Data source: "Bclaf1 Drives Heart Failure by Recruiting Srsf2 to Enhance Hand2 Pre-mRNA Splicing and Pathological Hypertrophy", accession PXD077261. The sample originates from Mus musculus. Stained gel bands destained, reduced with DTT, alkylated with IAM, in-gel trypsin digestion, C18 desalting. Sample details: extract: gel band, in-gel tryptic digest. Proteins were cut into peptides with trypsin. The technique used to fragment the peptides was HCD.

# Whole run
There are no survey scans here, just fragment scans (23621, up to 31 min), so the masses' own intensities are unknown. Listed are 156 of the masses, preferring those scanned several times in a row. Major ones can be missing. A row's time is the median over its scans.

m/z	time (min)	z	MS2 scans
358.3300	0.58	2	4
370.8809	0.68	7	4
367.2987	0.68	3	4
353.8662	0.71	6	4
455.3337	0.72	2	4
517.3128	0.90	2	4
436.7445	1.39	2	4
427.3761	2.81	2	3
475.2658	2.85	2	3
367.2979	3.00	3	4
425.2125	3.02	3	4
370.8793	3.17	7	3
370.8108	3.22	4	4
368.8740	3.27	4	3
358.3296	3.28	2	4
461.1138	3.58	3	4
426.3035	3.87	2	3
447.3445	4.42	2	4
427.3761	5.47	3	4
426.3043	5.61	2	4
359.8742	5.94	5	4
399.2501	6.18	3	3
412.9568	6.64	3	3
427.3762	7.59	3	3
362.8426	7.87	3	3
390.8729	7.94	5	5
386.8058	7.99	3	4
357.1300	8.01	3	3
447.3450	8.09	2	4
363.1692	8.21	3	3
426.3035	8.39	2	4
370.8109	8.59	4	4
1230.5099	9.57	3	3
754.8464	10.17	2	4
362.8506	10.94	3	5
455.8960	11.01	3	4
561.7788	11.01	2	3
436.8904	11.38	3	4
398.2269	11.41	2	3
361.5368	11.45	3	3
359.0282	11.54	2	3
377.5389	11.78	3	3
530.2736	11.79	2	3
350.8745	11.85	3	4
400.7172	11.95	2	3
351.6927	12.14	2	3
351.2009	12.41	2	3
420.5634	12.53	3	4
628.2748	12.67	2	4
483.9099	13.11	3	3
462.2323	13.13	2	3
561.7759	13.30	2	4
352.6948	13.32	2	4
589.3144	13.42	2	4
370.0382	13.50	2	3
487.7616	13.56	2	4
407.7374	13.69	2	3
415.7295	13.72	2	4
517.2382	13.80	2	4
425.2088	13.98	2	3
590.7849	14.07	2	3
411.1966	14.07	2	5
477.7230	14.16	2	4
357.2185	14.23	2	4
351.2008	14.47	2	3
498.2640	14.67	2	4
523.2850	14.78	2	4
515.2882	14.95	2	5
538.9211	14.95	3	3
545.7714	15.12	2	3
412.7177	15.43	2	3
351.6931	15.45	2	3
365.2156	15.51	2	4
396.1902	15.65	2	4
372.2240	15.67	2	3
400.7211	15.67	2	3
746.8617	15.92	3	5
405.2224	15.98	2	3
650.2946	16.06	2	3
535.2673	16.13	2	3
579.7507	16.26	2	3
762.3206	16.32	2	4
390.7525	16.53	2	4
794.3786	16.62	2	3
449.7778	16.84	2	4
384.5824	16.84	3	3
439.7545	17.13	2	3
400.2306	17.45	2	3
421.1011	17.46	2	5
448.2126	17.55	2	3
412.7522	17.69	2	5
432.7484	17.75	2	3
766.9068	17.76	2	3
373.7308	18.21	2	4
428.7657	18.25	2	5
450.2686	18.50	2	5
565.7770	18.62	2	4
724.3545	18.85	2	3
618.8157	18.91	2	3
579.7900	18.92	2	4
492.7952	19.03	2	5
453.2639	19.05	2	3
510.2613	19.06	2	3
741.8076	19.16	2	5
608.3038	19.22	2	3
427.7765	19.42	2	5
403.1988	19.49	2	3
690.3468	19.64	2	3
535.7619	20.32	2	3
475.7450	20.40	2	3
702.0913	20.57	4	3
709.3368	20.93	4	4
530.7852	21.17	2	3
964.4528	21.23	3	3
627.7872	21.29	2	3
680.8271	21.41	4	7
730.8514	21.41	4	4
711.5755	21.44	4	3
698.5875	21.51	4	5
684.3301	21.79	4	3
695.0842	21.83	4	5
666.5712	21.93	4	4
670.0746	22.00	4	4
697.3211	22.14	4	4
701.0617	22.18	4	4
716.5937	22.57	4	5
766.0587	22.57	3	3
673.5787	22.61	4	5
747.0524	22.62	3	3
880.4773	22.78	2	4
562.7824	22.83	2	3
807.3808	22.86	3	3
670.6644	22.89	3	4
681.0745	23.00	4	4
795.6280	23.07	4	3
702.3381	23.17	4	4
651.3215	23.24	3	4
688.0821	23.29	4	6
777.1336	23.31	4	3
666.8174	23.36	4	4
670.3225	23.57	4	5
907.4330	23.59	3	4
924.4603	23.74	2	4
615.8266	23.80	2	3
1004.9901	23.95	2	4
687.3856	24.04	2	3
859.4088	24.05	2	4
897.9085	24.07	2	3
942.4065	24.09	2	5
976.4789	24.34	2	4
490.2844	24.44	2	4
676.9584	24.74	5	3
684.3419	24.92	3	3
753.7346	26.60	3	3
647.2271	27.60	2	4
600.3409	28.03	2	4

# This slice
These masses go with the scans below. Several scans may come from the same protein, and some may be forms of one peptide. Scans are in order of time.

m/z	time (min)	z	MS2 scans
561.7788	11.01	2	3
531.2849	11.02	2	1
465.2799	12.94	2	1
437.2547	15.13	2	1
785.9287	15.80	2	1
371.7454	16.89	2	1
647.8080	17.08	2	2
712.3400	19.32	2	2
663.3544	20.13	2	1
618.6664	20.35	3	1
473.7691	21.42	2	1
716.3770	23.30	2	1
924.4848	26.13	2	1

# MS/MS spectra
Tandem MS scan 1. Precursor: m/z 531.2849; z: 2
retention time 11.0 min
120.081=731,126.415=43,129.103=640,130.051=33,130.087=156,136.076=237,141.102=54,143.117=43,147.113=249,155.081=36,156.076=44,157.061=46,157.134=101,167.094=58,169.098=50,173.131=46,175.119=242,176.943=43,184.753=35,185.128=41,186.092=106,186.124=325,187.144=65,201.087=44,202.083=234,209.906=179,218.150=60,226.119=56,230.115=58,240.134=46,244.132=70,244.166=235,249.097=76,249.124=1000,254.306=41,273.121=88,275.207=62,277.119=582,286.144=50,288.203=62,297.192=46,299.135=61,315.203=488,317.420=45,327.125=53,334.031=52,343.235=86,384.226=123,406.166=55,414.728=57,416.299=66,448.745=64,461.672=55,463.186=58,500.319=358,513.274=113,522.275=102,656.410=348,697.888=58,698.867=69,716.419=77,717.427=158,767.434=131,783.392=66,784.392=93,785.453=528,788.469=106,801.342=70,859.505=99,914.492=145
Proposed peptide: FEEGVGKPAK
Match confidence: 0.99
Alternative assignments: nothing close
Peak labels: y1+ 147.113, y2+ 218.150, y3+ 315.203, y5+ 500.319, y7+ 656.410, y8+ 785.453, y9+ 914.492, b2+ 277.119, b3+ 406.166, b4+ 463.186, y1-H2O+ 129.103, y1-NH3+ 130.087, y3-H2O+ 297.192, y8-H2O++ 384.226, y9-H2O++ 448.745, a2+ 249.124, p-H2O++ 522.275, int(PA-CO) 141.102, int(PA) 169.098, int(GK) 186.124, immonium F 120.081

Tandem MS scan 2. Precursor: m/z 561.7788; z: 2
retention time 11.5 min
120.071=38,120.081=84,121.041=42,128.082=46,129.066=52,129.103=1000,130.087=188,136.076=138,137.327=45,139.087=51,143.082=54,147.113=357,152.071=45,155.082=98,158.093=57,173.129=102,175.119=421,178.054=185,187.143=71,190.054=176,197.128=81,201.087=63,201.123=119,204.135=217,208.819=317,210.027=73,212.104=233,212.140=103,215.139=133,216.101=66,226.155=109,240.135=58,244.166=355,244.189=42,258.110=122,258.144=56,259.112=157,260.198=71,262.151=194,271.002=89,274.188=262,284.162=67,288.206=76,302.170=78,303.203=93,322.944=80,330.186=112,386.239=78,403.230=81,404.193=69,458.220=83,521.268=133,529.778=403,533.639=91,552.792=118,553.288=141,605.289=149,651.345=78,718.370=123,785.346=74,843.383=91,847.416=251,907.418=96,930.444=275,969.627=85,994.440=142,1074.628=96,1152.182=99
Proposed peptide: KM[Oxidation]VTEDEVR
Match confidence: 0.99
Alternative assignments: nothing close
Peak labels: y1+ 175.119, y2+ 274.188, y3+ 403.230, y7+ 847.416, y1-NH3+ 158.093, b2-CH4SO+ 212.140, b2-NH3+ 259.112, p-CH4SO++ 529.778

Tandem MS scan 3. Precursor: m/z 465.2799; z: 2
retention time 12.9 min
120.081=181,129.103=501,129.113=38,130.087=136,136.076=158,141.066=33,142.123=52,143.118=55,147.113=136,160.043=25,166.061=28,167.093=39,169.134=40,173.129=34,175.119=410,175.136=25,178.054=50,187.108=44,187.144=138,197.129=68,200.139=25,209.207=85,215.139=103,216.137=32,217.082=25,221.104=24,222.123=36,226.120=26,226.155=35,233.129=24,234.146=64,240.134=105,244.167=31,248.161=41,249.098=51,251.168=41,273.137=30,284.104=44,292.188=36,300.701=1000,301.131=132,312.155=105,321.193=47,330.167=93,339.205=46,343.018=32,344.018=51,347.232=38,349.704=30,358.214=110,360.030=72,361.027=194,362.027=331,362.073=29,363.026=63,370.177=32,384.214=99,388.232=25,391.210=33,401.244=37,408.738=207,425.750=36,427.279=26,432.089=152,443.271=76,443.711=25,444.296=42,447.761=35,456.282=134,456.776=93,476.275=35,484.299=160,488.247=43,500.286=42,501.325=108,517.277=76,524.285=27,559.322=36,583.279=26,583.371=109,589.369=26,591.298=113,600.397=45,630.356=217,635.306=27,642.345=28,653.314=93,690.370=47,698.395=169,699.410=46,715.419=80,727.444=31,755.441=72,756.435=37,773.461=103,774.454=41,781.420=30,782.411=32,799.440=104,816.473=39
Proposed peptide: LTDVGIRR
Match confidence: 0.99
Alternative assignments: nothing close
Peak labels: y1+ 175.119, y4+ 501.325, y4++ 251.168, y5+ 600.397, y5++ 300.701, y6+ 715.419, y6++ 358.214, y7+ 816.473, y7++ 408.738, b2+ 215.139, b3+ 330.167, b7+ 755.441, y3-NH3+ 427.279, y4-NH3+ 484.299, y5-NH3+ 583.371, y5-NH3++ 292.188, y6-NH3+ 698.395, y6-NH3++ 349.704, y7-NH3+ 799.440, b2-H2O+ 197.129, b3-H2O+ 312.155, a2+ 187.144, a7+ 727.444, p-H2O++ 456.282, int(TD) 217.082, immonium R 129.113

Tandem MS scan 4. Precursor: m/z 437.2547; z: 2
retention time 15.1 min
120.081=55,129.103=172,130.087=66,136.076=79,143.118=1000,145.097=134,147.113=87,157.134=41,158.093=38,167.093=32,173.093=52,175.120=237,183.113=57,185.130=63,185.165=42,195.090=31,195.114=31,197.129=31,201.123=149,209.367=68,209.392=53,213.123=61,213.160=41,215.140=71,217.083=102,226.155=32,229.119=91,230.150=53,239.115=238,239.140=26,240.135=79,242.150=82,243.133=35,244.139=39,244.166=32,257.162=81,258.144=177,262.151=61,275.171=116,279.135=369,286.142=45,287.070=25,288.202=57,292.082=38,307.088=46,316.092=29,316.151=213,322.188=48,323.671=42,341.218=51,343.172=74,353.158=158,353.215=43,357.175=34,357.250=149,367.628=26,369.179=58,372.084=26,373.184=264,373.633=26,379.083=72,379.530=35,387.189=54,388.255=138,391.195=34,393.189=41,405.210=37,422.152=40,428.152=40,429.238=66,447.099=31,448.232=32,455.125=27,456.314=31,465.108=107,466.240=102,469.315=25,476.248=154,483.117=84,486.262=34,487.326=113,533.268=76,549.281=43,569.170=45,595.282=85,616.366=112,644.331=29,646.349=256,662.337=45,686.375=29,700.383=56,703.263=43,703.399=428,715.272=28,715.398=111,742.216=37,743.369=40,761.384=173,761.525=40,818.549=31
Proposed peptide: [Carbamidomethyl]-ISEVLQK
Match confidence: 0.85
Alternative assignments: nothing close
Peak labels: y1+ 147.113, y2+ 275.171, y3+ 388.255, y4+ 487.326, y4++ 244.166, y5+ 616.366, y6+ 703.399, b2+ 258.144, b3+ 387.189, b4+ 486.262, y1-H2O+ 129.103, y1-NH3+ 130.087, y2-H2O+ 257.162, y4-H2O+ 469.315, y6-NH3+ 686.375, b2-H2O+ 240.135, b3-H2O+ 369.179, a1+ 143.118, a2+ 230.150, int(SEV) 316.151, int(VLQ) 341.218, int(SEVL) 429.238

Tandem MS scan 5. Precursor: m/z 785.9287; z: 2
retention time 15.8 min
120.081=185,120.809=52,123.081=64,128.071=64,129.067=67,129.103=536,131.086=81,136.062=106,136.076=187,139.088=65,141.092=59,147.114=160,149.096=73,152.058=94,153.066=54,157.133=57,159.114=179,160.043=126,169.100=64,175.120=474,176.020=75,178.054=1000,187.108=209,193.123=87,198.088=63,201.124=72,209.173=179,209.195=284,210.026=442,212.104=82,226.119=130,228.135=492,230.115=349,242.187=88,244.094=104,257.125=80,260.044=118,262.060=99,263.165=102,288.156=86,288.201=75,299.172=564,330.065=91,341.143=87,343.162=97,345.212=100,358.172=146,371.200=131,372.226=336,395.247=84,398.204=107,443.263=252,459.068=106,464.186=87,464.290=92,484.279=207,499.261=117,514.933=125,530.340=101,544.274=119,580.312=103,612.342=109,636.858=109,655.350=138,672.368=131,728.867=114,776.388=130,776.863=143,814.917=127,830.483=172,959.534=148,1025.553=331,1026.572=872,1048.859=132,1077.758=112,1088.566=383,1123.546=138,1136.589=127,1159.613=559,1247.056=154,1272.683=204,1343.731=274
Proposed peptide: VQALAEETAQNLKR
Match confidence: 0.99
Alternative assignments: nothing close
Peak labels: y1+ 175.120, y4+ 530.340, y7+ 830.483, y8+ 959.534, y9+ 1088.566, y10+ 1159.613, y10++ 580.312, y11+ 1272.683, y11++ 636.858, y12+ 1343.731, y12++ 672.368, b2+ 228.135, b3+ 299.172, b6+ 612.342

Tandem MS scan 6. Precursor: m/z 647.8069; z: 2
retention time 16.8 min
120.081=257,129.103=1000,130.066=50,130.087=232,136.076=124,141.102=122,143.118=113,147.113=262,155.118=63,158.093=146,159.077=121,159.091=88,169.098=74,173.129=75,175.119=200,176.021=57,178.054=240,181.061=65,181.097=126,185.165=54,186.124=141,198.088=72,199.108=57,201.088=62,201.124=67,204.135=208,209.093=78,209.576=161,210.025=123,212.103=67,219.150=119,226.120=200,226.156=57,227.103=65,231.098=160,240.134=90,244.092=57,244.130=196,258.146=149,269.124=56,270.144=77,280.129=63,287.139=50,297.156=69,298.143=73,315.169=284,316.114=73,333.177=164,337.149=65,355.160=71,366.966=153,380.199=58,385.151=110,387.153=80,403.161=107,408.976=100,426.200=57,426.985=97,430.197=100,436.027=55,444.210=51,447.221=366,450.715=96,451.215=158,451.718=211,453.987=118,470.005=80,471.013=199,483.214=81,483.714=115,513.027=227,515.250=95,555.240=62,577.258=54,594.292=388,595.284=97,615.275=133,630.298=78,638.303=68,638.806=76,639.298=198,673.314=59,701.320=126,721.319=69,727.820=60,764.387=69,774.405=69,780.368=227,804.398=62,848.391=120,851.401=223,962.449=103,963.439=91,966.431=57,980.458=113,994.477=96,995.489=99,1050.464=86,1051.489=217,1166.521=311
Proposed peptide: KDAEEWFNQK
Match confidence: 0.99
Alternative assignments: nothing close
Peak labels: y1+ 147.113, y6+ 851.401, y6++ 426.200, y7+ 980.458, y8+ 1051.489, y9+ 1166.521, b2+ 244.130, b3+ 315.169, b4+ 444.210, y1-H2O+ 129.103, y1-NH3+ 130.087, y2-NH3+ 258.146, y7-H2O+ 962.449, y7-NH3+ 963.439, b2-H2O+ 226.120, b2-NH3+ 227.103, b3-H2O+ 297.156, b3-NH3+ 298.143, b5-H2O+ 555.240, p-H2O++ 638.806, p-NH3++ 639.298, int(DAE) 316.114, immonium F 120.081, immonium W 159.091

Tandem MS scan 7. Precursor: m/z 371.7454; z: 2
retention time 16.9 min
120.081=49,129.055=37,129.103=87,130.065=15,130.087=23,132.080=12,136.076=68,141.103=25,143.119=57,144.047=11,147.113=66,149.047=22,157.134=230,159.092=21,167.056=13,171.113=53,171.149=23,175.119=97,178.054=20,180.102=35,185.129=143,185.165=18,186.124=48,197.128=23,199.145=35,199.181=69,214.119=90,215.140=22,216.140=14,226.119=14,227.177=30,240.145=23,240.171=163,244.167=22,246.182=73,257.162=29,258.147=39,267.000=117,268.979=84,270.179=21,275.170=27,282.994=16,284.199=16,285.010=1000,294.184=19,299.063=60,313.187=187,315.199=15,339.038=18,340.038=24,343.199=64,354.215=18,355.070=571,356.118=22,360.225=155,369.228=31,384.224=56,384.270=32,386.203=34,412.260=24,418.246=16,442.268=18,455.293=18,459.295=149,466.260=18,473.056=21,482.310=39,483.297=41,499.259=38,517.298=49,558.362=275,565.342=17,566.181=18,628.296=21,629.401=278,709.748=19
Proposed peptide: LAVVNVK
Match confidence: 0.99
Alternative assignments: nothing close
Peak labels: y1+ 147.113, y2+ 246.182, y3+ 360.225, y4+ 459.295, y5+ 558.362, y6+ 629.401, y6++ 315.199, b2+ 185.129, b3+ 284.199, y1-H2O+ 129.103, y1-NH3+ 130.087, y3-NH3+ 343.199, y4-NH3+ 442.268, a2+ 157.134, int(AVV) 270.179, int(VVN) 313.187, int(AVVN) 384.224

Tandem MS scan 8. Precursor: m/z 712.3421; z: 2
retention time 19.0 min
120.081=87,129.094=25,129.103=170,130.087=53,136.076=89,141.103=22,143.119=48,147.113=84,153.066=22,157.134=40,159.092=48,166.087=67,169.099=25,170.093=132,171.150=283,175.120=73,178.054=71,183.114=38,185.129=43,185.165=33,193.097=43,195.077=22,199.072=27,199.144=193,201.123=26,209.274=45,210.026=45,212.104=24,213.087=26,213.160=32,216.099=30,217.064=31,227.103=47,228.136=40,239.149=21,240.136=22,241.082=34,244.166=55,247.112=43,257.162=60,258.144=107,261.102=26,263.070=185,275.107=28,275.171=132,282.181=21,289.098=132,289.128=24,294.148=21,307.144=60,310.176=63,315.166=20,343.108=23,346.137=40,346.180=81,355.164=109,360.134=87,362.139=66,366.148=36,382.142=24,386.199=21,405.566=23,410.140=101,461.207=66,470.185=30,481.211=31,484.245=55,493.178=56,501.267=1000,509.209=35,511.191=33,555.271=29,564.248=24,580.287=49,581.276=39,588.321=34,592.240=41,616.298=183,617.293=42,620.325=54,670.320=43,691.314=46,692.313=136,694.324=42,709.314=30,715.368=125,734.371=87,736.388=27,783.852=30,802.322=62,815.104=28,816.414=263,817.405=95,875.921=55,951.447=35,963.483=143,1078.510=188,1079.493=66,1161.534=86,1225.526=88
Proposed peptide: VVM[Oxidation]DFTVDPEQK
Match confidence: 0.99
Alternative assignments: nothing close
Peak labels: y1+ 147.113, y2+ 275.171, y4+ 501.267, y5+ 616.298, y6+ 715.368, y7+ 816.414, y8+ 963.483, y9+ 1078.510, b2+ 199.144, b3+ 346.180, b4+ 461.207, y1-H2O+ 129.103, y1-NH3+ 130.087, y2-H2O+ 257.162, y2-NH3+ 258.144, y3-H2O+ 386.199, y4-NH3+ 484.245, b3-CH4SO+ 282.181, b6-H2O+ 691.314, a2+ 171.150, int(TV-H2O) 183.114, int(TV) 201.123, int(DP) 213.087, int(PE) 227.103, int(VM[Oxidation]) 247.112, int(M[Oxidation]D) 263.070, int(PEQ) 355.164, int(VM[Oxidation]D) 362.139, int(M[Oxidation]DF) 410.140, int(VM[Oxidation]DF) 509.209, int(M[Oxidation]DFT) 511.191, immonium F 120.081

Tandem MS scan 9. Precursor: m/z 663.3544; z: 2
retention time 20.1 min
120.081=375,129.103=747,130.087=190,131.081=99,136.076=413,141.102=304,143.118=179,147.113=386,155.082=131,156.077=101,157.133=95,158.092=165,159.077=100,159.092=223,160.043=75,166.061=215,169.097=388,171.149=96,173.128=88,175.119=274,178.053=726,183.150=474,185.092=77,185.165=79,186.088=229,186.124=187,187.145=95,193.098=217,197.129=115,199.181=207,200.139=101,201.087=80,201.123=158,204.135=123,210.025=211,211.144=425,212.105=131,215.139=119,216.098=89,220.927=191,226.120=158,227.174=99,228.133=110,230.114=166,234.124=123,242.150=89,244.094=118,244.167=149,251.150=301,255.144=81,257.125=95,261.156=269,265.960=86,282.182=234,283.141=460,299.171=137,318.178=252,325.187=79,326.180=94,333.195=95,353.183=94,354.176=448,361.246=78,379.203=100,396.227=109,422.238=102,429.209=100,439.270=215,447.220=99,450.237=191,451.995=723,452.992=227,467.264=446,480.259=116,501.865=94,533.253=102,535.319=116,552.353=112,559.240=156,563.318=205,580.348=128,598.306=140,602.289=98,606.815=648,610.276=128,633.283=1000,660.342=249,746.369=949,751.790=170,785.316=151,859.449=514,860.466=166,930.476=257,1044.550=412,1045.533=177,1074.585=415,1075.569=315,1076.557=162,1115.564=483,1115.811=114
Proposed peptide: LPANALLGEE[Carbamidomethyl]NK
Match confidence: 0.70
Alternative assignments: nothing close
Peak labels: y1+ 147.113, y2+ 261.156, y3+ 447.220, y5+ 633.283, y6+ 746.369, y7+ 859.449, y10+ 1115.564, y11++ 606.815, b2+ 211.144, b3+ 282.182, b4+ 396.227, b5+ 467.264, b6+ 580.348, y1-H2O+ 129.103, y1-NH3+ 130.087, y3-H2O+ 429.209, y4-NH3+ 559.240, y11-NH3++ 598.306, b4-NH3+ 379.203, b5-NH3+ 450.237, b6-NH3+ 563.318, a2+ 183.150, a5+ 439.270, a6+ 552.353, int(ANA) 257.125, int(PAN) 283.141, int(NAL) 299.171, int(PANA) 354.176

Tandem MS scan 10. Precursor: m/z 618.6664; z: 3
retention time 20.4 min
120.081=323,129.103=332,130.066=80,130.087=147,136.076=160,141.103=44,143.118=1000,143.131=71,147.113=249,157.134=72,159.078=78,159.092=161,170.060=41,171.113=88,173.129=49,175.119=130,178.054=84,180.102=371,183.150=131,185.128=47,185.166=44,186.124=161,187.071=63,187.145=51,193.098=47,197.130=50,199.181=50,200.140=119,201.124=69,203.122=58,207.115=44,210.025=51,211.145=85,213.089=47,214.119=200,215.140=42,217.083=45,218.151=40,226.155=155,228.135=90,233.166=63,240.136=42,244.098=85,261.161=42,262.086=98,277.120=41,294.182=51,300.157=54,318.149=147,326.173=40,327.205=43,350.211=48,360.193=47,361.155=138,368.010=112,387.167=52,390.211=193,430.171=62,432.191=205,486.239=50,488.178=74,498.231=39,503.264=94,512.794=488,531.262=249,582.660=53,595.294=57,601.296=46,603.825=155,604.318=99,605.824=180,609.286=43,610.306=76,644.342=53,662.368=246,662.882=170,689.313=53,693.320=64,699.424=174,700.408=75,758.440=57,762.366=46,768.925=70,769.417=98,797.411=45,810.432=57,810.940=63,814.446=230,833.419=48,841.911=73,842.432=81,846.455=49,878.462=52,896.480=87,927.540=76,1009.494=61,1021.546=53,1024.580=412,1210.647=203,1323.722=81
Proposed peptide: [Carbamidomethyl]-IM[Oxidation]NVIGEPIDERGPIK
Match confidence: 0.90
Alternative assignments: nothing close
Peak labels: y1+ 147.113, y6+ 699.424, y6++ 350.211, y7+ 814.446, y8+ 927.540, y9+ 1024.580, y9++ 512.794, y11+ 1210.647, y11++ 605.824, y12+ 1323.722, y12++ 662.368, y14++ 768.925, y15++ 842.432, b1+ 171.113, b2+ 318.149, b3+ 432.191, b4+ 531.262, b5+ 644.342, y1-H2O+ 129.103, y1-NH3+ 130.087, y7-NH3+ 797.411, a1+ 143.118, a4+ 503.264, int(GE-CO) 159.078, int(PI-CO) 183.150, int(NV-CO) 186.124, int(GE) 187.071, int(PI) 211.145, int(NV) 214.119, int(M[Oxidation]N) 262.086, int(IGE) 300.157, int(PID) 326.173, int(NVI) 327.205, int(M[Oxidation]NV) 361.155

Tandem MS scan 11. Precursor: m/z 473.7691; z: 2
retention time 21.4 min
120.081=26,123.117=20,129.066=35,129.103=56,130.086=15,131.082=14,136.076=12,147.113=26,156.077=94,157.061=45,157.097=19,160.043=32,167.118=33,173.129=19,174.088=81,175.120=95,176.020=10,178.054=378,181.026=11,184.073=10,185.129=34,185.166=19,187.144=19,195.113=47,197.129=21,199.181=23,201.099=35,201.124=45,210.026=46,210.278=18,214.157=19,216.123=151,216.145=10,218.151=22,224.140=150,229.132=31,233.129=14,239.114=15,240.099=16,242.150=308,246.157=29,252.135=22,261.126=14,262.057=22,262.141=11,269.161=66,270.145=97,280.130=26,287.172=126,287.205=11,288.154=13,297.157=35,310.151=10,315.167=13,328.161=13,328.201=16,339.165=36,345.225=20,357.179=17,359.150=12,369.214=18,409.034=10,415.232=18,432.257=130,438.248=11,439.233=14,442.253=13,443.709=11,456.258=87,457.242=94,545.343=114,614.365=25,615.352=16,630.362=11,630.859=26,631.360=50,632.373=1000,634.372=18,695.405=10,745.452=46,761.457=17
Proposed peptide: GSGLSLSLGR
Match confidence: 0.99
Alternative assignments: nothing close
Peak labels: y1+ 175.120, y3+ 345.225, y4+ 432.257, y5+ 545.343, y6+ 632.373, y7+ 745.452, b4+ 315.167, y3-NH3+ 328.201, y4-NH3+ 415.232, y6-H2O+ 614.365, y6-NH3+ 615.352, b3-H2O+ 184.073, b4-H2O+ 297.157, a3+ 174.088, a4+ 287.172, int(SLS-H2O) 270.145, int(SLS) 288.154

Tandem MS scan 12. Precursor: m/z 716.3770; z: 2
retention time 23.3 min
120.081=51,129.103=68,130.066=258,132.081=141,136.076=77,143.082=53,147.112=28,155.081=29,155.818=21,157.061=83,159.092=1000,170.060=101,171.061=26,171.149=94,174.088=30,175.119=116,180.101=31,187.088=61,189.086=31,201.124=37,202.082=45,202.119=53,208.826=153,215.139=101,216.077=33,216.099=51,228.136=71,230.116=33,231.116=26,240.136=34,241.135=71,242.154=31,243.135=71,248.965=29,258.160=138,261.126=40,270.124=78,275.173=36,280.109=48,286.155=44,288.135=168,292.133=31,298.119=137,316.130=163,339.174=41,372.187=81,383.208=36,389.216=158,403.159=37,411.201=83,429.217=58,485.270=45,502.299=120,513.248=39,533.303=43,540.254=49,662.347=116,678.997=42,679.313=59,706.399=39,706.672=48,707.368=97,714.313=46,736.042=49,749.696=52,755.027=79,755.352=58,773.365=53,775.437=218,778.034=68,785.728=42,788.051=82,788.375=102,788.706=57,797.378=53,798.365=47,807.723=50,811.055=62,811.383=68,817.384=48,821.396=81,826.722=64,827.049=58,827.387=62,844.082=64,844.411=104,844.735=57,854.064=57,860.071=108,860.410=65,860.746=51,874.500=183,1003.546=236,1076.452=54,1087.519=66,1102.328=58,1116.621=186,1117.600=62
Proposed peptide: EWLEVLEETKR
Match confidence: 0.99
Alternative assignments: nothing close
Peak labels: y1+ 175.119, y4+ 533.303, y5+ 662.347, y6+ 775.437, y7+ 874.500, y8+ 1003.546, y9+ 1116.621, b2+ 316.130, b3+ 429.217, b2-H2O+ 298.119, b3-H2O+ 411.201, b4-H2O+ 540.254, a2+ 288.135, p-H2O++ 707.368, immonium W 159.092

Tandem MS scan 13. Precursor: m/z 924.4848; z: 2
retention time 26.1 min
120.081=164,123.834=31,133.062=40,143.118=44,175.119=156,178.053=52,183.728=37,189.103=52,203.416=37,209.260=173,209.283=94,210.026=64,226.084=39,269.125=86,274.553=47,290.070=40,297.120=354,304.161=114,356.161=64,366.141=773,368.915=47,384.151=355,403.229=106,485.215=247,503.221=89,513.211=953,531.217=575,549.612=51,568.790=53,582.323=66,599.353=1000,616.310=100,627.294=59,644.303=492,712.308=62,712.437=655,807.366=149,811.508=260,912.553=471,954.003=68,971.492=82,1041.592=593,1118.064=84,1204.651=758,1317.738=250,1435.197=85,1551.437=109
Proposed peptide: [Gln->pyro-Glu]-QNASFLYETVLPVVER
Match confidence: 0.99
Alternative assignments: nothing close
Peak labels: y1+ 175.119, y2+ 304.161, y3+ 403.229, y5+ 599.353, y6+ 712.437, y7+ 811.508, y8+ 912.553, y9+ 1041.592, y10+ 1204.651, y11+ 1317.738, b2+ 226.084, b3+ 297.120, b4+ 384.151, b5+ 531.217, b6+ 644.303, b7+ 807.366, y5-NH3+ 582.323, b4-H2O+ 366.141, b5-H2O+ 513.211, a3+ 269.125, a5+ 503.221, a6+ 616.310, immonium F 120.081

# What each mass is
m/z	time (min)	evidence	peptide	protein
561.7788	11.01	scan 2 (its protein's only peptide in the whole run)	KM[Oxidation]VTEDEVR	Mrpl39 (rests on one peptide)
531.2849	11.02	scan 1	FEEGVGKPAK	Exoc8
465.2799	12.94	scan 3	LTDVGIRR	Acadl
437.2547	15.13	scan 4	[Carbamidomethyl]-ISEVLQK	Ckap4
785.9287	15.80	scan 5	VQALAEETAQNLKR	Exoc8
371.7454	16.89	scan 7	LAVVNVK	Exoc8
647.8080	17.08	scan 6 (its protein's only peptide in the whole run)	KDAEEWFNQK	Krt10 (or a close relative), a contaminant (rests on one peptide)
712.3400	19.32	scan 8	VVM[Oxidation]DFTVDPEQK	Ptcd3
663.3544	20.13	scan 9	LPANALLGEE[Carbamidomethyl]NK (uncertain)	Acadl, if the peptide is right
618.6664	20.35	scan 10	[Carbamidomethyl]-IM[Oxidation]NVIGEPIDERGPIK	Atp5f1b
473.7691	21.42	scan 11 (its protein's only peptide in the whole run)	GSGLSLSLGR	C1qtnf12 (rests on one peptide)
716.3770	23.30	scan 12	EWLEVLEETKR	Exoc8
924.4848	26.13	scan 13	[Gln->pyro-Glu]-QNASFLYETVLPVVER	Exoc8

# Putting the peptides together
- Scans 1, 5, 7, 12 and 13: 5 peptides of Exocyst complex component 8 (Exoc8, Q6PGF7). These scans cover residues 44-57, 227-233, 263-273, 667-682 and 684-693 of its 716 residues.